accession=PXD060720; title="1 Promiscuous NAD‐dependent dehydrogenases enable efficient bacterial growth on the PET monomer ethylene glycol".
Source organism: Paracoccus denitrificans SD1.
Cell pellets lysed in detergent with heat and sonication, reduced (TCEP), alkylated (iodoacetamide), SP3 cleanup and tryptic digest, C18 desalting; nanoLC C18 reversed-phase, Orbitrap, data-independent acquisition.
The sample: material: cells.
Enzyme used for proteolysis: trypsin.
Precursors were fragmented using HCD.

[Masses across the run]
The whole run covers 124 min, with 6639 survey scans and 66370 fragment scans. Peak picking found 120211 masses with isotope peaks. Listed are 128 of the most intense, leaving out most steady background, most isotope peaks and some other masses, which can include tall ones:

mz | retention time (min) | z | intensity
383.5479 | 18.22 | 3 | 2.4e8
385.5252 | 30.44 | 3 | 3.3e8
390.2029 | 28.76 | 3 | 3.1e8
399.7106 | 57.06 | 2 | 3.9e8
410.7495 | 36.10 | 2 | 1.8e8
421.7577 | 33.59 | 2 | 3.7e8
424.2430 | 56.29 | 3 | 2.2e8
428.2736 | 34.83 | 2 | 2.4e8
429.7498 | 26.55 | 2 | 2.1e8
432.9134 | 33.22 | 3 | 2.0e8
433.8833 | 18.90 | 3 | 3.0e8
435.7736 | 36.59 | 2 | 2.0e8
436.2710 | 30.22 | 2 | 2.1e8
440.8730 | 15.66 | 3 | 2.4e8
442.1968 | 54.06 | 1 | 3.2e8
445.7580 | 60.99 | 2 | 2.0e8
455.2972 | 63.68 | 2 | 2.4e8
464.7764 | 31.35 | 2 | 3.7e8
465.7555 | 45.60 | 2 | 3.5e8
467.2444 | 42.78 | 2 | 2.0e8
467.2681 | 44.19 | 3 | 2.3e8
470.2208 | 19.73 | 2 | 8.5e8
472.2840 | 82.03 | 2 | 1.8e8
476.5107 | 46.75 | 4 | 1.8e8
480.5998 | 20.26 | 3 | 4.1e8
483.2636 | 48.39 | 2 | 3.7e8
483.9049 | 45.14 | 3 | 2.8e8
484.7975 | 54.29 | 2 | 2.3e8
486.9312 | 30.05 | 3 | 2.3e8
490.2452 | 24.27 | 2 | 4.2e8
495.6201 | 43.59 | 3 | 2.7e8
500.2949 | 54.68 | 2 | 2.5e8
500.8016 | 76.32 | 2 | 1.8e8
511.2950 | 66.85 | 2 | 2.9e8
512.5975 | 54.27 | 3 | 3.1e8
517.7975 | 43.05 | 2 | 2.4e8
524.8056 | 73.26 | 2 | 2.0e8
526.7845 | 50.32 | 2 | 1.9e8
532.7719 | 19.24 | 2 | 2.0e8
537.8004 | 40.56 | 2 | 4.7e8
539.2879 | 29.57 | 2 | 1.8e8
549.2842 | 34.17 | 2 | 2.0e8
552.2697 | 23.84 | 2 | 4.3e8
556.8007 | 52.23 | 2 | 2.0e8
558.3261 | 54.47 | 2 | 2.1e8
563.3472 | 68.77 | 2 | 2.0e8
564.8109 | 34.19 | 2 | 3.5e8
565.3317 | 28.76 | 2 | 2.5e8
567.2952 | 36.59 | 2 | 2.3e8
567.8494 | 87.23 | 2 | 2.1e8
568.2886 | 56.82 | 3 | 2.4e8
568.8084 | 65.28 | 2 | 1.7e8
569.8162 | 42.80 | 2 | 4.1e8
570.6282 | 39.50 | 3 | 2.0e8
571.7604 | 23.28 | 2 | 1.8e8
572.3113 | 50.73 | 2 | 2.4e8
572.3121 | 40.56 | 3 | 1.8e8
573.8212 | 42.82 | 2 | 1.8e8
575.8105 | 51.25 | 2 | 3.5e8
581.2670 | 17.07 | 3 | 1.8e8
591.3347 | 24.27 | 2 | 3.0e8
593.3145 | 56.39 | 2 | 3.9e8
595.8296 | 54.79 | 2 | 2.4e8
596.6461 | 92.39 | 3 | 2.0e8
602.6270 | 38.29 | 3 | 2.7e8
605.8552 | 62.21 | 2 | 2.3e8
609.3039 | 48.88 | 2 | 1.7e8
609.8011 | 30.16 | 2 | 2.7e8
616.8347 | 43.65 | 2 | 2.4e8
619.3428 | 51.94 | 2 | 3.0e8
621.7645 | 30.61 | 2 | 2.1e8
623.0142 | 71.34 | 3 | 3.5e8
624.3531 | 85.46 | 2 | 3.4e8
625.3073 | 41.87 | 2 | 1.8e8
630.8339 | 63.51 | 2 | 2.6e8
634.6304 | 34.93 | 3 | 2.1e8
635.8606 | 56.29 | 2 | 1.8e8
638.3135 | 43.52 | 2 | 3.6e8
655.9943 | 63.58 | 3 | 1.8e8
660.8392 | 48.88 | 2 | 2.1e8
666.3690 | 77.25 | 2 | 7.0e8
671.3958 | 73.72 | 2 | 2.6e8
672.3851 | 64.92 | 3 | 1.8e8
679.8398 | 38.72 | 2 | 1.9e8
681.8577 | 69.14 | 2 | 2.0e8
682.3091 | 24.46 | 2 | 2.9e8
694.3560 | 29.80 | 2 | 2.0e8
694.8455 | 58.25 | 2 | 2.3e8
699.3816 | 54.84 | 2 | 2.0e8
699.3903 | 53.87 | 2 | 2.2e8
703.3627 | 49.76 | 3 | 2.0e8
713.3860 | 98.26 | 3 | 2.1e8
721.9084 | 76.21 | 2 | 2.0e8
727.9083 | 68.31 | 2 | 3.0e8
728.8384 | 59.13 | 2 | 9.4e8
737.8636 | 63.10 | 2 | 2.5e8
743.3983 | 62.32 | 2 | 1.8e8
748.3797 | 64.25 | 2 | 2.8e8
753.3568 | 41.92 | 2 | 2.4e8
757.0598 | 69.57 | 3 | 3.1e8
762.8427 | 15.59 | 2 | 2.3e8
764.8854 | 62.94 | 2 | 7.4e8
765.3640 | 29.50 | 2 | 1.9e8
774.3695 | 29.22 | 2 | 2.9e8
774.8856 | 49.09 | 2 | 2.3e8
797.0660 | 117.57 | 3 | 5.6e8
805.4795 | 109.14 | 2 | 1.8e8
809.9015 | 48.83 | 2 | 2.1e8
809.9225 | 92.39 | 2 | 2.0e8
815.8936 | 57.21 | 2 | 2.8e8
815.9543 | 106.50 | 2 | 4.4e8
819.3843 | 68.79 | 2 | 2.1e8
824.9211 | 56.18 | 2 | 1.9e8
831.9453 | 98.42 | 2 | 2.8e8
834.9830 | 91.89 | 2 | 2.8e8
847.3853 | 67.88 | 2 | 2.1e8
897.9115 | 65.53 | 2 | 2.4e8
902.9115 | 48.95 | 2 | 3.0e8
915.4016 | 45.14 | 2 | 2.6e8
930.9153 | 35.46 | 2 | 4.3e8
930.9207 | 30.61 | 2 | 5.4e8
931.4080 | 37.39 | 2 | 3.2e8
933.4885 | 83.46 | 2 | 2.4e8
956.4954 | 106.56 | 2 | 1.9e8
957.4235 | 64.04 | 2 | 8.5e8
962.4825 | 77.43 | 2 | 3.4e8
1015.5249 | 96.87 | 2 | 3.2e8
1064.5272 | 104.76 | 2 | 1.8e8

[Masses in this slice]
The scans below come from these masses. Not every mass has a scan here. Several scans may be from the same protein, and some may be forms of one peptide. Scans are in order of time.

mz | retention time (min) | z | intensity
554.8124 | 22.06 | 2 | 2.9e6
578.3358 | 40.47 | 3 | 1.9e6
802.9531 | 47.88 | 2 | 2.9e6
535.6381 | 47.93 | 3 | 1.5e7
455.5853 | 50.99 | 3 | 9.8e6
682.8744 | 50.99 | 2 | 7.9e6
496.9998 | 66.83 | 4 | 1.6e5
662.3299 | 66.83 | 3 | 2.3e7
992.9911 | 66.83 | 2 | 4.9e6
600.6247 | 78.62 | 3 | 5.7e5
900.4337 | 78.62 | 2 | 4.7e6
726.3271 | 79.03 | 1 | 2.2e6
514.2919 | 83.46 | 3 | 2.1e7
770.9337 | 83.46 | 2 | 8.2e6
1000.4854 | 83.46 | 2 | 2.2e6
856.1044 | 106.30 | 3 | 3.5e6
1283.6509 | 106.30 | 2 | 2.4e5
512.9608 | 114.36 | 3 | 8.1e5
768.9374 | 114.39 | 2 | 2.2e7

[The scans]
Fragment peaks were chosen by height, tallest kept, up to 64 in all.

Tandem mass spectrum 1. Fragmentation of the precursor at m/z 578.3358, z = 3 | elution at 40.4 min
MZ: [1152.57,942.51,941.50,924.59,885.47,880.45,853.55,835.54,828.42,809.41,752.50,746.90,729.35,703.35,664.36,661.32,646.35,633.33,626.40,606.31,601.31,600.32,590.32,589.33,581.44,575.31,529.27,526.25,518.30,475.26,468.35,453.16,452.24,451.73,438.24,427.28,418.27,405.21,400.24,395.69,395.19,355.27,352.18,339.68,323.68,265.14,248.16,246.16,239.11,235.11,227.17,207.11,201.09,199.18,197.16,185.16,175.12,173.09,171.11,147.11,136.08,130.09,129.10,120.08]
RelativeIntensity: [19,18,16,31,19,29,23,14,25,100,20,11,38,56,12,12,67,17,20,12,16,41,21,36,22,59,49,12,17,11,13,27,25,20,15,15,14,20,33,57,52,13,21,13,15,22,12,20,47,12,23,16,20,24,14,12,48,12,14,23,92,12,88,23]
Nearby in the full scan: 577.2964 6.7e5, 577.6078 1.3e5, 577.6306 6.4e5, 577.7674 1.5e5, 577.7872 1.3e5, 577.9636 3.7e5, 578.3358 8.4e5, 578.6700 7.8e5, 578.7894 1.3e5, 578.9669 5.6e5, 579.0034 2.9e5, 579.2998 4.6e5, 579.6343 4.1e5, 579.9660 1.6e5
Assigned peaks:
147.11  y_1 +K
518.30  y_4 +ENK
575.31  y_5 +G
646.35  y_6 +A
323.68  y_6++
809.41  y_7 +Y
405.21  y_7++
880.45  y_8 +A
1152.57  y_11 +GNT
633.33  y_12++ +I
355.27  b_3 +KLI
468.35  b_4 +L
581.44  b_5 +I
752.50  b_7 +GN
853.55  b_8 +T
427.28  b_8++
924.59  b_9 +A
129.10  y_1-H2O
130.09  y_1-NH3
835.54  b_8-H2O
418.27  b_8-H2O++
136.08  immonium Y
Possible identities:
  KLILIGNTAYAGENKK 99%
Source protein: Phosphoenolpyruvate carboxykinase (ATP) (pckA, A1B5Z2)

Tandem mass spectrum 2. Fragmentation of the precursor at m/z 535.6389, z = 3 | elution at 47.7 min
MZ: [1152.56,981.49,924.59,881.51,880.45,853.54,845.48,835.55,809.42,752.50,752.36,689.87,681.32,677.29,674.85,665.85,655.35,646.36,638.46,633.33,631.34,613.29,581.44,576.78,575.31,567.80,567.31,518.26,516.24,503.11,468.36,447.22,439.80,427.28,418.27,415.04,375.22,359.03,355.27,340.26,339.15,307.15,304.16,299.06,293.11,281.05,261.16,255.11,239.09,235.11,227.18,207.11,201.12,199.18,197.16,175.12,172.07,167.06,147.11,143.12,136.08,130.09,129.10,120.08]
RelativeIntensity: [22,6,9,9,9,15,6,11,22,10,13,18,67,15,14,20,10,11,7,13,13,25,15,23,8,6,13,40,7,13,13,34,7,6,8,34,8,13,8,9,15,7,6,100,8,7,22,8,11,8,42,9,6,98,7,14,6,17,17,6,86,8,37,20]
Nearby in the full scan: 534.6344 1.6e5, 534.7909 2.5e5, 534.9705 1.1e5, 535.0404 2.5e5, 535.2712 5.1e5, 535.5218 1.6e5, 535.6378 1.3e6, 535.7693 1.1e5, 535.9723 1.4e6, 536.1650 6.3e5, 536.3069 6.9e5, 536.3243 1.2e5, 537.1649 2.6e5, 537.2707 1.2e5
Against scan 1, this peptide measures about 128.09 Da lighter. The peaks in common include scan 1's b_3, b_4, b_5, b_7, b_8, b_8++, b_9 and y_1. Shifted by that mass: scan 1's y_5 to 447.22 (y_4 here), y_6 to 518.26 (y_5 here), y_7 to 681.32 (y_6 here), y_8 to 752.36 (y_7 here).
Assigned peaks:
147.11  y_1 +K
261.16  y_2 +N
447.22  y_4 +GE
518.26  y_5 +A
681.32  y_6 +Y
752.36  y_7 +A
355.27  b_3 +KLI
468.36  b_4 +L
581.44  b_5 +I
638.46  b_6 +G
752.50  b_7 +N
853.54  b_8 +T
427.28  b_8++
924.59  b_9 +A
129.10  y_1-H2O
130.09  y_1-NH3
835.55  b_8-H2O
418.27  b_8-H2O++
340.26  internal-LIL
136.08  immonium Y
Possible identities:
  KLILIGNTAYAGENK 90%
Source protein: Phosphoenolpyruvate carboxykinase (ATP) (pckA, A1B5Z2)

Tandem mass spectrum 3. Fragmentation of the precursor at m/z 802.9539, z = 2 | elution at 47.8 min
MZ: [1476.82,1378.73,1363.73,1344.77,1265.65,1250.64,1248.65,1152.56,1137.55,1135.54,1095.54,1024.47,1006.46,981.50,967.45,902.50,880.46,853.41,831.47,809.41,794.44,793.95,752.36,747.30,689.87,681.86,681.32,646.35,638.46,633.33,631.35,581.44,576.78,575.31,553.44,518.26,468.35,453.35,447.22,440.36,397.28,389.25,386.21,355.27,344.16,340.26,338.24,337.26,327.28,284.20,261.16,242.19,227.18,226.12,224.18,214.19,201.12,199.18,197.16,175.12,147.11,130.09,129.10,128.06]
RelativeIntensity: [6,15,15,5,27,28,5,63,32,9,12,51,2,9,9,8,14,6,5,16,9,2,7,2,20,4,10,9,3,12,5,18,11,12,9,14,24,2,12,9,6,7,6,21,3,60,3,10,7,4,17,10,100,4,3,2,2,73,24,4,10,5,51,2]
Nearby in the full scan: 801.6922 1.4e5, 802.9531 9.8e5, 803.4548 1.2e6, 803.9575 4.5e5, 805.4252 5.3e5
Same neutral mass and time as scan 2, whose b_4, b_5, b_6, y_2, y_4, y_5, y_6 and y_7 are here too. So it is probably the same peptide, though this scan can't settle it alone.
Assigned peaks: no ion series assigned
Possible identities: no reliable match
Seems to contain ions of: LILIGNTAYAGENKK [z=2] - y_1 147.11, b_2 227.18, b_3 340.26, y_3 389.25, b_4 453.35, y_5 575.31, y_6 646.35, y_7 809.41, y_8 880.46, y_9 981.50, y_10 1095.54, y_11 1152.56, y_12 1265.65, y_13 1378.73

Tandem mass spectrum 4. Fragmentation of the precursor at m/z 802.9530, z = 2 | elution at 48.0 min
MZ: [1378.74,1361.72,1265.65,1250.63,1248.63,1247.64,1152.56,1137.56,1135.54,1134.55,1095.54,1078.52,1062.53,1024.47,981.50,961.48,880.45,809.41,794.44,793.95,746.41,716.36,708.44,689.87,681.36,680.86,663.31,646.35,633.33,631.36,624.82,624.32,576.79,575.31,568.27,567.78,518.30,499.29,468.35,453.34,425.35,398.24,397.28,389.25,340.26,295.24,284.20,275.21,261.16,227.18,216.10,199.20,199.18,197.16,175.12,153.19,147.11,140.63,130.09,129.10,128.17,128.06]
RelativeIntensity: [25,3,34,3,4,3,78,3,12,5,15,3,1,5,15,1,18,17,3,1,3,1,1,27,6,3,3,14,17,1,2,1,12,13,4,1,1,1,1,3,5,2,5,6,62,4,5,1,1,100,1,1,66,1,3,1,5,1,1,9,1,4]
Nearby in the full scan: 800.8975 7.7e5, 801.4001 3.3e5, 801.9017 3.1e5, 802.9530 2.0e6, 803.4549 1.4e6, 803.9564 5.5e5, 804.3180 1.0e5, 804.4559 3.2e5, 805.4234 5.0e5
Against scan 1, this peptide measures about 128.09 Da lighter. The peaks in common include that scan's y_1, y_4, y_5, y_6, y_7, y_8, y_11 and y_12++. Shifted by that mass: that scan's b_3 to 227.18 (b_2 here), b_4 to 340.26 (b_3 here), b_5 to 453.34 (b_4 here).
Assigned peaks:
147.11  y_1 +K
275.21  y_2 +K
389.25  y_3 +N
518.30  y_4 +E
575.31  y_5 +G
646.35  y_6 +A
809.41  y_7 +Y
880.45  y_8 +A
981.50  y_9 +T
1095.54  y_10 +N
1152.56  y_11 +G
576.79  y_11++
1265.65  y_12 +I
633.33  y_12++
1378.74  y_13 +L
689.87  y_13++
746.41  y_14++ +I
227.18  b_2 +LI
340.26  b_3 +L
453.34  b_4 +I
129.10  y_1-H2O
130.09  y_1-NH3
1078.52  y_10-NH3
1134.55  y_11-H2O
1135.54  y_11-NH3
567.78  y_11-H2O++
568.27  y_11-NH3++
1247.64  y_12-H2O
1248.63  y_12-NH3
624.32  y_12-H2O++
624.82  y_12-NH3++
680.86  y_13-H2O++
681.36  y_13-NH3++
199.18  a_2
425.35  a_4
793.95  parent-H2O++
794.44  parent-NH3++
216.10  internal-NT
284.20  internal-LIG
397.28  internal-ILIG
398.24  internal-LIGN
Possible identities:
  LILIGNTAYAGENKK 99%
Source protein: Phosphoenolpyruvate carboxykinase (ATP) (pckA, A1B5Z2)

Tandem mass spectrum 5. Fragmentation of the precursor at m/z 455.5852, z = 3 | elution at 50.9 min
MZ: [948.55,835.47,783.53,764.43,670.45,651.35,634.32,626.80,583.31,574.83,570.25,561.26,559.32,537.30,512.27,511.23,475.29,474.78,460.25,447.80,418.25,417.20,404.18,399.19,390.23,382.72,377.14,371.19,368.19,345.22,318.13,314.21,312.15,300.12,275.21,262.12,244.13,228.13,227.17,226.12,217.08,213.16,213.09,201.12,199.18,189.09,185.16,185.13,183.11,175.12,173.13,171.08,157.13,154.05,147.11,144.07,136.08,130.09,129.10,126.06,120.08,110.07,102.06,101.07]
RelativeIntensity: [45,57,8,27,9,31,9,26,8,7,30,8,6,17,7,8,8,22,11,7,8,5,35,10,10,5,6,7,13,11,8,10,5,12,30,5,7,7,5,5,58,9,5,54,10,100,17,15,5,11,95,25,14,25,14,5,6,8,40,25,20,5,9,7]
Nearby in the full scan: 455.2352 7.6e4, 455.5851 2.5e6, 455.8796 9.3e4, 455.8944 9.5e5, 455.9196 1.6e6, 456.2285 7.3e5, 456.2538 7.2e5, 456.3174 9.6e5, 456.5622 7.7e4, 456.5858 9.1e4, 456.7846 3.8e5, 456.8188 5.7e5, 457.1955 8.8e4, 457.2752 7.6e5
Assigned peaks:
147.11  y_1 +K
275.21  y_2 +K
390.23  y_3 +D
537.30  y_4 +F
651.35  y_5 +N
764.43  y_6 +L
382.72  y_6++
835.47  y_7 +A
948.55  y_8 +I
474.78  y_8++
574.83  y_10++ +TV
217.08  b_2 +SE
318.13  b_3 +T
417.20  b_4 +V
129.10  y_1-H2O
130.09  y_1-NH3
634.32  y_5-NH3
300.12  b_3-H2O
399.19  b_4-H2O
512.27  b_5-H2O
583.31  b_6-H2O
189.09  a_2
157.13  internal-IA-CO
173.13  internal-TV-CO
183.11  internal-TV-H2O
185.13  internal-IA
185.16  internal-VI-CO
201.12  internal-TV
213.16  internal-VI
228.13  internal-LN
244.13  internal-DK
262.12  internal-NF
314.21  internal-TVI
377.14  internal-NFD
102.06  immonium E
120.08  immonium F
Possible identities:
  SETVIALNFDKK 99%
Source protein: Phosphoenolpyruvate carboxykinase (ATP) (pckA, A1B5Z2)

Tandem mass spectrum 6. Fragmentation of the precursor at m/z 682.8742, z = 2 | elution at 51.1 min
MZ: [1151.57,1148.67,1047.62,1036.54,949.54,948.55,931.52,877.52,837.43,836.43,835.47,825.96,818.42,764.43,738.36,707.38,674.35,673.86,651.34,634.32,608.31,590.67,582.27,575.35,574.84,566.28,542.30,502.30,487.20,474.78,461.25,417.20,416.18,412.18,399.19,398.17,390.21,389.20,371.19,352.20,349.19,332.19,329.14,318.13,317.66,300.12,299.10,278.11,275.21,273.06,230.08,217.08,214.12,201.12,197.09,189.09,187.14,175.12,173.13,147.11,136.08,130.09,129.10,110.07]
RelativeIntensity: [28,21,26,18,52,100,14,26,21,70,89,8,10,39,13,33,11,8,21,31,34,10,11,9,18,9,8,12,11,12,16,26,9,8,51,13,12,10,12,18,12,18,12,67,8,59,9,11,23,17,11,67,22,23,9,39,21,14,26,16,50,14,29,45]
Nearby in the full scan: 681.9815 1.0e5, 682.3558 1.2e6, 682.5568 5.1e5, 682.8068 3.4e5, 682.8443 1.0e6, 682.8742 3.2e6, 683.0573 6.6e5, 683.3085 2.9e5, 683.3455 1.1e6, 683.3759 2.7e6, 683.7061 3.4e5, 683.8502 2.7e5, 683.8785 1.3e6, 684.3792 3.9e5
The same neutral mass as scan 5, at another charge and at about the same time. The peaks in common include scan 5's y_1, y_2, y_5, y_6, y_7, y_8, y_8++ and y_10++.
Assigned peaks:
147.11  y_1 +K
275.21  y_2 +K
651.34  y_5 +NFD
764.43  y_6 +L
835.47  y_7 +A
948.55  y_8 +I
474.78  y_8++
1047.62  y_9 +V
1148.67  y_10 +T
574.84  y_10++
217.08  b_2 +SE
318.13  b_3 +T
417.20  b_4 +V
129.10  y_1-H2O
130.09  y_1-NH3
634.32  y_5-NH3
931.52  y_8-NH3
300.12  b_3-H2O
399.19  b_4-H2O
189.09  a_2
389.20  a_4
173.13  internal-TV-CO
201.12  internal-TV
Possible identities:
  SETVIALNFDKK 99%
Source protein: Phosphoenolpyruvate carboxykinase (ATP) (pckA, A1B5Z2)
Apparently also in the isolation window: VNDSIEVFAGASR [z=2] - y_1 175.12, b_2 214.12, b_3 329.14, y_4 390.21, b_4 416.18, y_5 461.25, y_6 608.31, y_7 707.38, y_10 1036.54, y_11 1151.57

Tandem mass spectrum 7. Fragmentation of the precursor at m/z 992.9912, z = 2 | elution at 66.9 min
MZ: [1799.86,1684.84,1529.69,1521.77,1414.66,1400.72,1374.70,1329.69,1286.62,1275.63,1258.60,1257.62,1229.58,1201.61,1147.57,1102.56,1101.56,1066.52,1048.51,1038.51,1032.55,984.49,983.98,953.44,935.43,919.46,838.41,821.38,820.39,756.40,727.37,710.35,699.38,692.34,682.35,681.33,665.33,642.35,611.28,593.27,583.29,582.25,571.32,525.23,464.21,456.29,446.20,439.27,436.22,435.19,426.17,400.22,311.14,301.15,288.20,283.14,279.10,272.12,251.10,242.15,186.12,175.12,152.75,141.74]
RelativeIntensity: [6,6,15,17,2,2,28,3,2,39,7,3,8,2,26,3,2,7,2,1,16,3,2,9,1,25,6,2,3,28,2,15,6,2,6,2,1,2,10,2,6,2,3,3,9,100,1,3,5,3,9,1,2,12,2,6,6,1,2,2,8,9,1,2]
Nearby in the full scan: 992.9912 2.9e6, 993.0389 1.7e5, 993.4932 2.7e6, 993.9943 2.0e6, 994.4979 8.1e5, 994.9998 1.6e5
Assigned peaks:
175.12  y_1 +R
288.20  y_2 +L
456.29  y_4 +PA
571.32  y_5 +D
642.35  y_6 +A
699.38  y_7 +G
756.40  y_8 +G
919.46  y_9 +Y
1032.55  y_10 +L
1147.57  y_11 +D
1275.63  y_12 +Q
1374.70  y_13 +V
1521.77  y_14 +F
1684.84  y_15 +Y
1799.86  y_16 +D
186.12  b_2 +GK
301.15  b_3 +D
464.21  b_4 +Y
611.28  b_5 +F
710.35  b_6 +V
838.41  b_7 +Q
953.44  b_8 +D
1066.52  b_9 +L
1229.58  b_10 +Y
1414.66  b_13 +GGA
1529.69  b_14 +D
439.27  y_4-NH3
682.35  y_7-NH3
1257.62  y_12-H2O
1258.60  y_12-NH3
283.14  b_3-H2O
446.20  b_4-H2O
593.27  b_5-H2O
692.34  b_6-H2O
821.38  b_7-NH3
935.43  b_8-H2O
1048.51  b_9-H2O
436.22  a_4
583.29  a_5
983.98  parent-H2O++
984.49  parent-NH3++
251.10  internal-DY-CO
279.10  internal-DY
311.14  internal-YF
426.17  internal-DYF
Possible identities:
  GKDYFVQDLYGGADPALR 99%
Source protein: Phosphoenolpyruvate carboxykinase (ATP) (pckA, A1B5Z2)

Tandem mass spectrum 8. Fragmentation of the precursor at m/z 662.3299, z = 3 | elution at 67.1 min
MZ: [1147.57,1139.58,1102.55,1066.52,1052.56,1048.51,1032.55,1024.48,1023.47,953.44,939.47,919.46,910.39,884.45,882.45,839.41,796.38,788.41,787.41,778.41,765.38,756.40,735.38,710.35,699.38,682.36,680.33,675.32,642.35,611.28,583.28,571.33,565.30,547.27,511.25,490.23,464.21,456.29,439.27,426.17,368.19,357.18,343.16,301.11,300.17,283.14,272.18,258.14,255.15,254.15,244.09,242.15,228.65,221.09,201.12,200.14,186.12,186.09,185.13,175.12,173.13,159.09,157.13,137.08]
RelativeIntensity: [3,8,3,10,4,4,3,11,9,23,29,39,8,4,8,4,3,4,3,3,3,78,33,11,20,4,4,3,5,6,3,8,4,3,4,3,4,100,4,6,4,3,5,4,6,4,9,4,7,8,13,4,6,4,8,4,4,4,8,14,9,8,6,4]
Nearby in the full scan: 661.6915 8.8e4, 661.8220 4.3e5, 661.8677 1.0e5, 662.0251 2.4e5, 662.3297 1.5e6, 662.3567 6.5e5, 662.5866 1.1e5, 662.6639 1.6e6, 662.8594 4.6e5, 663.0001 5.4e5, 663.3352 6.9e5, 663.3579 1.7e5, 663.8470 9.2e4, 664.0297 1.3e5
Same neutral mass as scan 7, at another charge and at about the same time. Shared peaks include that scan's y_1, y_4, y_6, y_7, y_8, y_9, y_10 and y_11.
Assigned peaks:
175.12  y_1 +R
456.29  y_4 +PAL
228.65  y_4++
642.35  y_6 +AD
699.38  y_7 +G
756.40  y_8 +G
919.46  y_9 +Y
1032.55  y_10 +L
1147.57  y_11 +D
186.12  b_2 +GK
464.21  b_4 +DY
611.28  b_5 +F
710.35  b_6 +V
953.44  b_8 +QD
1066.52  b_9 +L
439.27  y_4-NH3
682.36  y_7-NH3
283.14  b_3-H2O
1048.51  b_9-H2O
157.13  internal-AL-CO
185.13  internal-AL
186.09  internal-GGA
221.09  internal-YG
244.09  internal-QD
301.11  internal-GGAD
343.16  internal-VQD
357.18  internal-QDL
426.17  internal-DYF
490.23  internal-FVQD
Possible identities:
  GKDYFVQDLYGGADPALR 99%
Source protein: Phosphoenolpyruvate carboxykinase (ATP) (pckA, A1B5Z2)

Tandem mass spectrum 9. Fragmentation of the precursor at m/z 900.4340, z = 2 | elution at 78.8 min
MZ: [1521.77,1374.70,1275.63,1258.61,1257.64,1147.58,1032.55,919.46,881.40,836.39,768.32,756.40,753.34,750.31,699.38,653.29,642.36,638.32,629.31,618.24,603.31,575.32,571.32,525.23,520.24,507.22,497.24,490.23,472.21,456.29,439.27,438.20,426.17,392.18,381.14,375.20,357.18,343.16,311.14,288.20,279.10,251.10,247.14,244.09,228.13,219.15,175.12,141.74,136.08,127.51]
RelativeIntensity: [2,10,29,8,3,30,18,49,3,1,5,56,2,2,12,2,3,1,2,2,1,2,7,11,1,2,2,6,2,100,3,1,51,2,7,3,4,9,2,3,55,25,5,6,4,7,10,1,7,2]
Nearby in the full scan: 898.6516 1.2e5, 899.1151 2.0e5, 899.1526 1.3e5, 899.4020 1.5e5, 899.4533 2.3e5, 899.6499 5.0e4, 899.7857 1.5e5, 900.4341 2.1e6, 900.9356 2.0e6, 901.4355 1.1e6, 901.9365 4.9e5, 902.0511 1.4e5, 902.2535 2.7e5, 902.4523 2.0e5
Against scan 7, this peptide measures about 185.11 Da lighter. The peaks in common include scan 7's y_7, y_8, y_9, y_10, y_11, y_12, y_13 and y_14. Shifted by that mass: scan 7's b_4 to 279.10 (b_2 here), b_5 to 426.17 (b_3 here), b_6 to 525.23 (b_4 here), b_7 to 653.29 (b_5 here), b_8 to 768.32 (b_6 here).
Assigned peaks:
175.12  y_1 +R
288.20  y_2 +L
456.29  y_4 +PA
571.32  y_5 +D
642.36  y_6 +A
699.38  y_7 +G
756.40  y_8 +G
919.46  y_9 +Y
1032.55  y_10 +L
1147.58  y_11 +D
1275.63  y_12 +Q
638.32  y_12++
1374.70  y_13 +V
1521.77  y_14 +F
279.10  b_2 +DY
426.17  b_3 +F
525.23  b_4 +V
653.29  b_5 +Q
768.32  b_6 +D
881.40  b_7 +L
439.27  y_4-NH3
1258.61  y_12-NH3
629.31  y_12-H2O++
750.31  b_6-H2O
251.10  a_2
497.24  a_4
219.15  internal-FV-CO
228.13  internal-VQ
244.09  internal-QD
247.14  internal-FV
311.14  internal-YF
343.16  internal-VQD
357.18  internal-QDL
375.20  internal-FVQ
392.18  internal-DLY
490.23  internal-FVQD
520.24  internal-QDLY
136.08  immonium Y
Possible identities:
  DYFVQDLYGGADPALR 99%
Source protein: Phosphoenolpyruvate carboxykinase (ATP) (pckA, A1B5Z2)

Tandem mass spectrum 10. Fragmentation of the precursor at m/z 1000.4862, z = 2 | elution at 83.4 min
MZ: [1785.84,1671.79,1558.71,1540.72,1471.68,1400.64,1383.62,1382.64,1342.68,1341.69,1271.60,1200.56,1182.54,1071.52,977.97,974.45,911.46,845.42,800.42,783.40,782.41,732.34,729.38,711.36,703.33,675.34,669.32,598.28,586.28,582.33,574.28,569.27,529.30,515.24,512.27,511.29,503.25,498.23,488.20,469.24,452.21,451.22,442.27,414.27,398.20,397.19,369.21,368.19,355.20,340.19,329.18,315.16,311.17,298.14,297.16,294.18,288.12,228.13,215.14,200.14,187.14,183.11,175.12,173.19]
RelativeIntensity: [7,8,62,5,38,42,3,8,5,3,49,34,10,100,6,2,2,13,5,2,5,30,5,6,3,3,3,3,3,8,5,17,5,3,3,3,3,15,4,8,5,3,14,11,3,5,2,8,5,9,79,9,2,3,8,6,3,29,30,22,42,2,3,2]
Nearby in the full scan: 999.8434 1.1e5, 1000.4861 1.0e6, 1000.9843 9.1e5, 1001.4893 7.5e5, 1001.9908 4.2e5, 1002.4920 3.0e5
Assigned peaks:
294.18  y_2 +FK
397.19  y_3 +C
498.23  y_4 +T
569.27  y_5 +A
732.34  y_6 +Y
845.42  y_7 +I
1071.52  y_9 +PE
1200.56  y_10 +E
1271.60  y_11 +A
1400.64  y_12 +E
1471.68  y_13 +A
1558.71  y_14 +S
1671.79  y_15 +L
1785.84  y_16 +N
215.14  b_2 +TI
329.18  b_3 +N
442.27  b_4 +L
529.30  b_5 +S
729.38  b_7 +AE
800.42  b_8 +A
1182.54  y_10-H2O
1382.64  y_12-H2O
1383.62  y_12-NH3
311.17  b_3-H2O
511.29  b_5-H2O
512.27  b_5-NH3
582.33  b_6-H2O
711.36  b_7-H2O
782.41  b_8-H2O
187.14  a_2
414.27  a_4
200.14  internal-IN-CO
228.13  internal-IN
288.12  internal-SAE
297.16  internal-NLS-H2O
298.14  internal-AEP
315.16  internal-NLS
340.19  internal-PEI
503.25  internal-PEIY
574.28  internal-PEIYA
Possible identities:
  TINLSAEAEPEIYATCFK 90%
Source protein: Phosphoenolpyruvate carboxykinase (ATP) (pckA, A1B5Z2)

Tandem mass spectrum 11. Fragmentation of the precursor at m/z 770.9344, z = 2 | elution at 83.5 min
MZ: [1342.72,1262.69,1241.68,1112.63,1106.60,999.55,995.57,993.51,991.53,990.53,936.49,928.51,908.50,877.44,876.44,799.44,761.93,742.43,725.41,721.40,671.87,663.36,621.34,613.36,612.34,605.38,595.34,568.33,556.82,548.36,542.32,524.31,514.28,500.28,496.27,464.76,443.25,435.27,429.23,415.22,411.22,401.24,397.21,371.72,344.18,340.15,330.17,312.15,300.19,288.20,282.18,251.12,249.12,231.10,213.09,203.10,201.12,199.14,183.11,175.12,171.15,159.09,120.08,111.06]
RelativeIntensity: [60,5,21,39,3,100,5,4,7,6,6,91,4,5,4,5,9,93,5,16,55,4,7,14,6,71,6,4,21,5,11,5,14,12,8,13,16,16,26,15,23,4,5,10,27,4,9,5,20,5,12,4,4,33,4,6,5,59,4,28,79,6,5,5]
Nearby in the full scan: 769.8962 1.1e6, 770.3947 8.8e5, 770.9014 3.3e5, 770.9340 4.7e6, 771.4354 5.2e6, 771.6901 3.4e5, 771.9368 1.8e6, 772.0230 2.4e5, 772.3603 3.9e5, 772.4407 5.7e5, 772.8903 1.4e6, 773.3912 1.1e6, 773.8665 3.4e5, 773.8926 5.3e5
Assigned peaks:
175.12  y_1 +R
288.20  y_2 +I
435.27  y_3 +F
548.36  y_4 +L
605.38  y_5 +G
742.43  y_6 +H
371.72  y_6++
928.51  y_7 +W
464.76  y_7++
999.55  y_8 +A
500.28  y_8++
1112.63  y_9 +L
556.82  y_9++
1241.68  y_10 +E
621.34  y_10++
1342.72  y_11 +T
671.87  y_11++
721.40  y_12++ +V
199.14  b_2 +VV
300.19  b_3 +T
429.23  b_4 +E
542.32  b_5 +L
613.36  b_6 +A
799.44  b_7 +W
936.49  b_8 +H
993.51  b_9 +G
1106.60  b_10 +L
725.41  y_6-NH3
612.34  y_10-H2O++
663.36  y_11-NH3++
282.18  b_3-H2O
411.22  b_4-H2O
524.31  b_5-H2O
595.34  b_6-H2O
171.15  a_2
401.24  a_4
908.50  a_8
761.93  parent-H2O++
183.11  internal-VT-H2O
201.12  internal-VT
203.10  internal-TE-CO
213.09  internal-TE-H2O
231.10  internal-TE
312.15  internal-VTE-H2O
330.17  internal-VTE
344.18  internal-TEL
415.22  internal-TELA
443.25  internal-VTEL
120.08  immonium F
159.09  immonium W
Possible identities:
  VVTELAWHGLFIR 99%
Source protein: Phosphoenolpyruvate carboxykinase (ATP) (pckA, A1B5Z2)

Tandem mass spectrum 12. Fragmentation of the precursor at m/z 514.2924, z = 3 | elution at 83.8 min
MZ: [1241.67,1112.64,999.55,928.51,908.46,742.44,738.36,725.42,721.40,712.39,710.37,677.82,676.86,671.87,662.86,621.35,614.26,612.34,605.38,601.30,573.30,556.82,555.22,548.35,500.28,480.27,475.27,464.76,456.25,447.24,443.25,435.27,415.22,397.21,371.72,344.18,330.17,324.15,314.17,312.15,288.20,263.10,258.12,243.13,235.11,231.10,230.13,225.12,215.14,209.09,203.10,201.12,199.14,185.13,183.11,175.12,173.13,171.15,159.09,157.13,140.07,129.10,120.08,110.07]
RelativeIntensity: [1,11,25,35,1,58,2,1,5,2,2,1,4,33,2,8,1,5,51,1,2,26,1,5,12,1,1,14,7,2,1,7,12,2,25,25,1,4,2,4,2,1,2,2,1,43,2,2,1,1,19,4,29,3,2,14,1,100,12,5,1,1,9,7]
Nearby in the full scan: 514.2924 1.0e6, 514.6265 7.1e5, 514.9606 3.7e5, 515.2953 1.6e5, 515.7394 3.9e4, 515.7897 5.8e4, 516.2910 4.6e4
Same neutral mass as scan 11, at another charge and at about the same time. The peaks in common include scan 11's y_8, y_8++, y_9, y_9++, y_10, y_10++, y_11++ and y_12++.
Assigned peaks:
175.12  y_1 +R
288.20  y_2 +I
435.27  y_3 +F
548.35  y_4 +L
605.38  y_5 +G
742.44  y_6 +H
371.72  y_6++
928.51  y_7 +W
464.76  y_7++
999.55  y_8 +A
500.28  y_8++
1112.64  y_9 +L
556.82  y_9++
1241.67  y_10 +E
621.35  y_10++
671.87  y_11++ +T
721.40  y_12++ +V
199.14  b_2 +VV
456.25  y_7-NH3++
612.34  y_10-H2O++
662.86  y_11-H2O++
712.39  y_12-H2O++
171.15  a_2
157.13  internal-LA-CO
173.13  internal-VT-CO
183.11  internal-VT-H2O
185.13  internal-LA
201.12  internal-VT
203.10  internal-TE-CO
215.14  internal-EL-CO
225.12  internal-EL-H2O
230.13  internal-AW-CO
231.10  internal-TE
243.13  internal-EL
258.12  internal-AW
312.15  internal-VTE-H2O
314.17  internal-ELA
324.15  internal-WH
330.17  internal-VTE
344.18  internal-TEL
415.22  internal-TELA
443.25  internal-VTEL
110.07  immonium H
120.08  immonium F
159.09  immonium W
Possible identities:
  VVTELAWHGLFIR 99%
Source protein: Phosphoenolpyruvate carboxykinase (ATP) (pckA, A1B5Z2)

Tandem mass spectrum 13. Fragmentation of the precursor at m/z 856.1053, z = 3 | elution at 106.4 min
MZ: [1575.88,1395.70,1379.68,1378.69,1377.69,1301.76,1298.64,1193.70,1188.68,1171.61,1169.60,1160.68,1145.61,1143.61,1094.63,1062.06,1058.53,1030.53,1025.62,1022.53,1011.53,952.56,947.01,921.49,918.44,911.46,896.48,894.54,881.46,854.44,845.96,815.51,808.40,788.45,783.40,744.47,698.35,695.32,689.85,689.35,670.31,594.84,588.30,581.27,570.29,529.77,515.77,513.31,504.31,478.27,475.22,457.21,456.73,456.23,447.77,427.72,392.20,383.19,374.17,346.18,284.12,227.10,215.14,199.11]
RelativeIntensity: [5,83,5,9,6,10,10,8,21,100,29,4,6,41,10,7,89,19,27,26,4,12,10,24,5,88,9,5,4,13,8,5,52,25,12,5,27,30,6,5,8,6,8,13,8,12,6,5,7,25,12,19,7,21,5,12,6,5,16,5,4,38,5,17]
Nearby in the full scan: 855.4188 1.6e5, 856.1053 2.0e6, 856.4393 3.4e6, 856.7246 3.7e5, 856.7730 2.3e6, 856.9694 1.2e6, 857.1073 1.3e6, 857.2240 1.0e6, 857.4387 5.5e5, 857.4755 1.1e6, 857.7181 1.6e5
Assigned peaks:
478.27  y_4
581.27  y_5 +C
695.32  y_6 +N
808.40  y_7 +I
921.49  y_8 +I
1022.53  y_9 +T
1169.60  y_10 +F
1298.64  y_11 +E
1395.70  y_12 +P
698.35  y_12++
670.31  b_6
783.40  b_7 +L
392.20  b_7++
854.44  b_8 +A
427.72  b_8++
911.46  b_9 +G
456.23  b_9++
1058.53  b_10 +F
529.77  b_10++
1171.61  b_11 +L
1377.69  y_12-H2O
689.35  y_12-H2O++
383.19  b_7-H2O++
1030.53  a_10
1143.61  a_11
199.11  internal-PE-CO
215.14  internal-TI
227.10  internal-PE
374.17  internal-PEF
475.22  internal-PEFT
588.30  internal-PEFTI
689.85  y_12-H2O++ isotope
1378.69  y_12-H2O isotope
Possible identities:
  RPEASELAGFLPEFTIINCPSFK 90%
Source protein: Phosphoenolpyruvate carboxykinase (ATP) (pckA, A1B5Z2)

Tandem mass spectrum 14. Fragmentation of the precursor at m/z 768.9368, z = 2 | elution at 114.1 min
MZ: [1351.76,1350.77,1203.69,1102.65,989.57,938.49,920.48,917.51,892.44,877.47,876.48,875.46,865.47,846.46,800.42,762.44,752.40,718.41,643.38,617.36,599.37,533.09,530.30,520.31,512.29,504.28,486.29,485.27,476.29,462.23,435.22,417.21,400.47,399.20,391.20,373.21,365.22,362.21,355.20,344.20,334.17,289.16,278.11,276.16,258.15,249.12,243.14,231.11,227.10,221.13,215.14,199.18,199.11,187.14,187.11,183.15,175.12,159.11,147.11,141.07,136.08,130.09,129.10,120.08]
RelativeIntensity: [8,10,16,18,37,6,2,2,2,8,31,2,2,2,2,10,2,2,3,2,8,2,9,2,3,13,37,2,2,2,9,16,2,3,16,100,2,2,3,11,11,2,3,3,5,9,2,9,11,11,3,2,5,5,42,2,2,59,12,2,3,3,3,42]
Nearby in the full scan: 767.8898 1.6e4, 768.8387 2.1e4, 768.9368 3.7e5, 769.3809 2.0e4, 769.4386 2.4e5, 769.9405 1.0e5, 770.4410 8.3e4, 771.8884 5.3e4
Assigned peaks:
147.11  y_1 +K
276.16  y_2 +E
373.21  y_3 +P
486.29  y_4 +L
599.37  y_5 +I
762.44  y_6 +Y
876.48  y_7 +N
989.57  y_8 +L
1102.65  y_9 +L
1203.69  y_10 +T
1350.77  y_11 +F
187.11  b_2 +SV
334.17  b_3 +F
435.22  b_4 +T
938.49  b_8
129.10  y_1-H2O
130.09  y_1-NH3
258.15  y_2-H2O
355.20  y_3-H2O
417.21  b_4-H2O
530.30  b_5-H2O
643.38  b_6-H2O
920.48  b_8-H2O
159.11  a_2
187.14  internal-TL-CO
199.11  internal-PE-CO
215.14  internal-TL
221.13  internal-FT-CO
227.10  internal-PE
231.11  internal-FT-H2O
249.12  internal-FT
278.11  internal-NY
344.20  internal-FTL-H2O
362.21  internal-FTL
391.20  internal-LNY
504.28  internal-LLNY
120.08  immonium F
136.08  immonium Y
Possible identities:
  SVFTLLNYILPEK 99%
Source protein: Phosphoenolpyruvate carboxykinase (ATP) (pckA, A1B5Z2)

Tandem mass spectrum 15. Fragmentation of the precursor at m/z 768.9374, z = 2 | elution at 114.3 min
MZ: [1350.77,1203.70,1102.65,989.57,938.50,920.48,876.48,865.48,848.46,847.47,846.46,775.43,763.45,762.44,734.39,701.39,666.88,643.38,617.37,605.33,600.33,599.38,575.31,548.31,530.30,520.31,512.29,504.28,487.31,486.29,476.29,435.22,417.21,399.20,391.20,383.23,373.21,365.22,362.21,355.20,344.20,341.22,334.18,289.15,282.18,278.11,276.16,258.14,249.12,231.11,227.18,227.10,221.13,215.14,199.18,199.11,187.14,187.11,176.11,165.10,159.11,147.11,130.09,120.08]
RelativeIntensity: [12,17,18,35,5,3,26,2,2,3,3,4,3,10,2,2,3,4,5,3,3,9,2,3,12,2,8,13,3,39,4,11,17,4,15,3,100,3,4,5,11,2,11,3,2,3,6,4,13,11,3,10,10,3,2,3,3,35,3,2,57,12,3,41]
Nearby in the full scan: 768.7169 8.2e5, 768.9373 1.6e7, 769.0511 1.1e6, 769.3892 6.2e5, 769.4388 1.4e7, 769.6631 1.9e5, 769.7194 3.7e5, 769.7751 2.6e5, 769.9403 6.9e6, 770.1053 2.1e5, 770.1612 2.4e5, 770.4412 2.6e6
Same precursor as scan 14 and at about the same time. The peaks in common include scan 14's y_4, y_5, y_6, y_7, y_8, y_9, y_10 and y_11.
Assigned peaks:
147.11  y_1 +K
276.16  y_2 +E
373.21  y_3 +P
486.29  y_4 +L
599.38  y_5 +I
762.44  y_6 +Y
876.48  y_7 +N
989.57  y_8 +L
1102.65  y_9 +L
1203.70  y_10 +T
1350.77  y_11 +F
187.11  b_2 +SV
334.18  b_3 +F
435.22  b_4 +T
548.31  b_5 +L
775.43  b_7 +LN
938.50  b_8 +Y
130.09  y_1-NH3
258.14  y_2-H2O
355.20  y_3-H2O
666.88  y_11-H2O++
417.21  b_4-H2O
530.30  b_5-H2O
643.38  b_6-H2O
920.48  b_8-H2O
159.11  a_2
520.31  a_5
187.14  internal-TL-CO
199.11  internal-PE-CO
199.18  internal-LL-CO
215.14  internal-TL
221.13  internal-FT-CO
227.10  internal-PE
227.18  internal-LL
231.11  internal-FT-H2O
249.12  internal-FT
278.11  internal-NY
341.22  internal-LLN
344.20  internal-FTL-H2O
362.21  internal-FTL
391.20  internal-LNY
504.28  internal-LLNY
120.08  immonium F
Possible identities:
  SVFTLLNYILPEK 99%
Source protein: Phosphoenolpyruvate carboxykinase (ATP) (pckA, A1B5Z2)

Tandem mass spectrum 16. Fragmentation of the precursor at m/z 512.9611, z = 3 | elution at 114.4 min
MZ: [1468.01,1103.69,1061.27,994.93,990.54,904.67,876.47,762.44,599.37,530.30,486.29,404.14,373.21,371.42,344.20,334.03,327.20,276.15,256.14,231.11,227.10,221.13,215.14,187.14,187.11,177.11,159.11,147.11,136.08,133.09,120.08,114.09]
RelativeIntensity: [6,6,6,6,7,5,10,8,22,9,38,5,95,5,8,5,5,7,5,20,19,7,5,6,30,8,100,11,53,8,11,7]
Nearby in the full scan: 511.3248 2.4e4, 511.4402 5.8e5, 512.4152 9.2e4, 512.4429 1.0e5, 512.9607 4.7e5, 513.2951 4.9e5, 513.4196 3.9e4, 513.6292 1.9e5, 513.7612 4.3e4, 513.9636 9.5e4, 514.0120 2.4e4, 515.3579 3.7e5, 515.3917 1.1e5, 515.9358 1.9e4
Same neutral mass as scan 15, at another charge and at about the same time. Shared peaks include scan 15's b_2, y_1, y_2, y_3, y_4, y_5 and y_6.
Assigned peaks:
147.11  y_1 +K
276.15  y_2 +E
373.21  y_3 +P
486.29  y_4 +L
599.37  y_5 +I
762.44  y_6 +Y
187.11  b_2 +SV
530.30  b_5-H2O
159.11  a_2
187.14  internal-TL-CO
215.14  internal-TL
227.10  internal-PE
120.08  immonium F
136.08  immonium Y
Possible identities:
  SVFTLLNYILPEK 99%
Source protein: Phosphoenolpyruvate carboxykinase (ATP) (pckA, A1B5Z2)

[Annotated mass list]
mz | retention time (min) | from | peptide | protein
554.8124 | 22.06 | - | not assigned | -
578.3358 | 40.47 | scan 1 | KLILIGNTAYAGENKK | pckA
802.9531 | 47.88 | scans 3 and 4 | LILIGNTAYAGENKK | pckA
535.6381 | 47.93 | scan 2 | KLILIGNTAYAGENK | pckA
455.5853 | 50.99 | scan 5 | SETVIALNFDKK | pckA
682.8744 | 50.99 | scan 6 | SETVIALNFDKK | pckA
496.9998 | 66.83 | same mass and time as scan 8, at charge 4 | GKDYFVQDLYGGADPALR | pckA
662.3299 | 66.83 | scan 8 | GKDYFVQDLYGGADPALR | pckA
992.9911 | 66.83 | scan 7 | GKDYFVQDLYGGADPALR | pckA
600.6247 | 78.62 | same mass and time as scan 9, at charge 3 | DYFVQDLYGGADPALR | pckA
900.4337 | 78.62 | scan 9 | DYFVQDLYGGADPALR | pckA
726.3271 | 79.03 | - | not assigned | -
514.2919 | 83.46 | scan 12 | VVTELAWHGLFIR | pckA
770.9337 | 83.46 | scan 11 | VVTELAWHGLFIR | pckA
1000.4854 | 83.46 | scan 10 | TINLSAEAEPEIYATCFK | pckA
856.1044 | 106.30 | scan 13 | RPEASELAGFLPEFTIINCPSFK | pckA
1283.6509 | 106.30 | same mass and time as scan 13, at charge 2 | RPEASELAGFLPEFTIINCPSFK | pckA
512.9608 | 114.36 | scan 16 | SVFTLLNYILPEK | pckA
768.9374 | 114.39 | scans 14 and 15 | SVFTLLNYILPEK | pckA

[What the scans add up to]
- Scans 1, 2, 4, 5, 6, 7, 8, 9, 10, 11, 12, 13, 14, 15 and 16: 10 peptides of Phosphoenolpyruvate carboxykinase (ATP) (pckA, A1B5Z2). These scans cover residues 103-120, 125-137, 142-164, 174-213 and 278-295 of its 532 residues.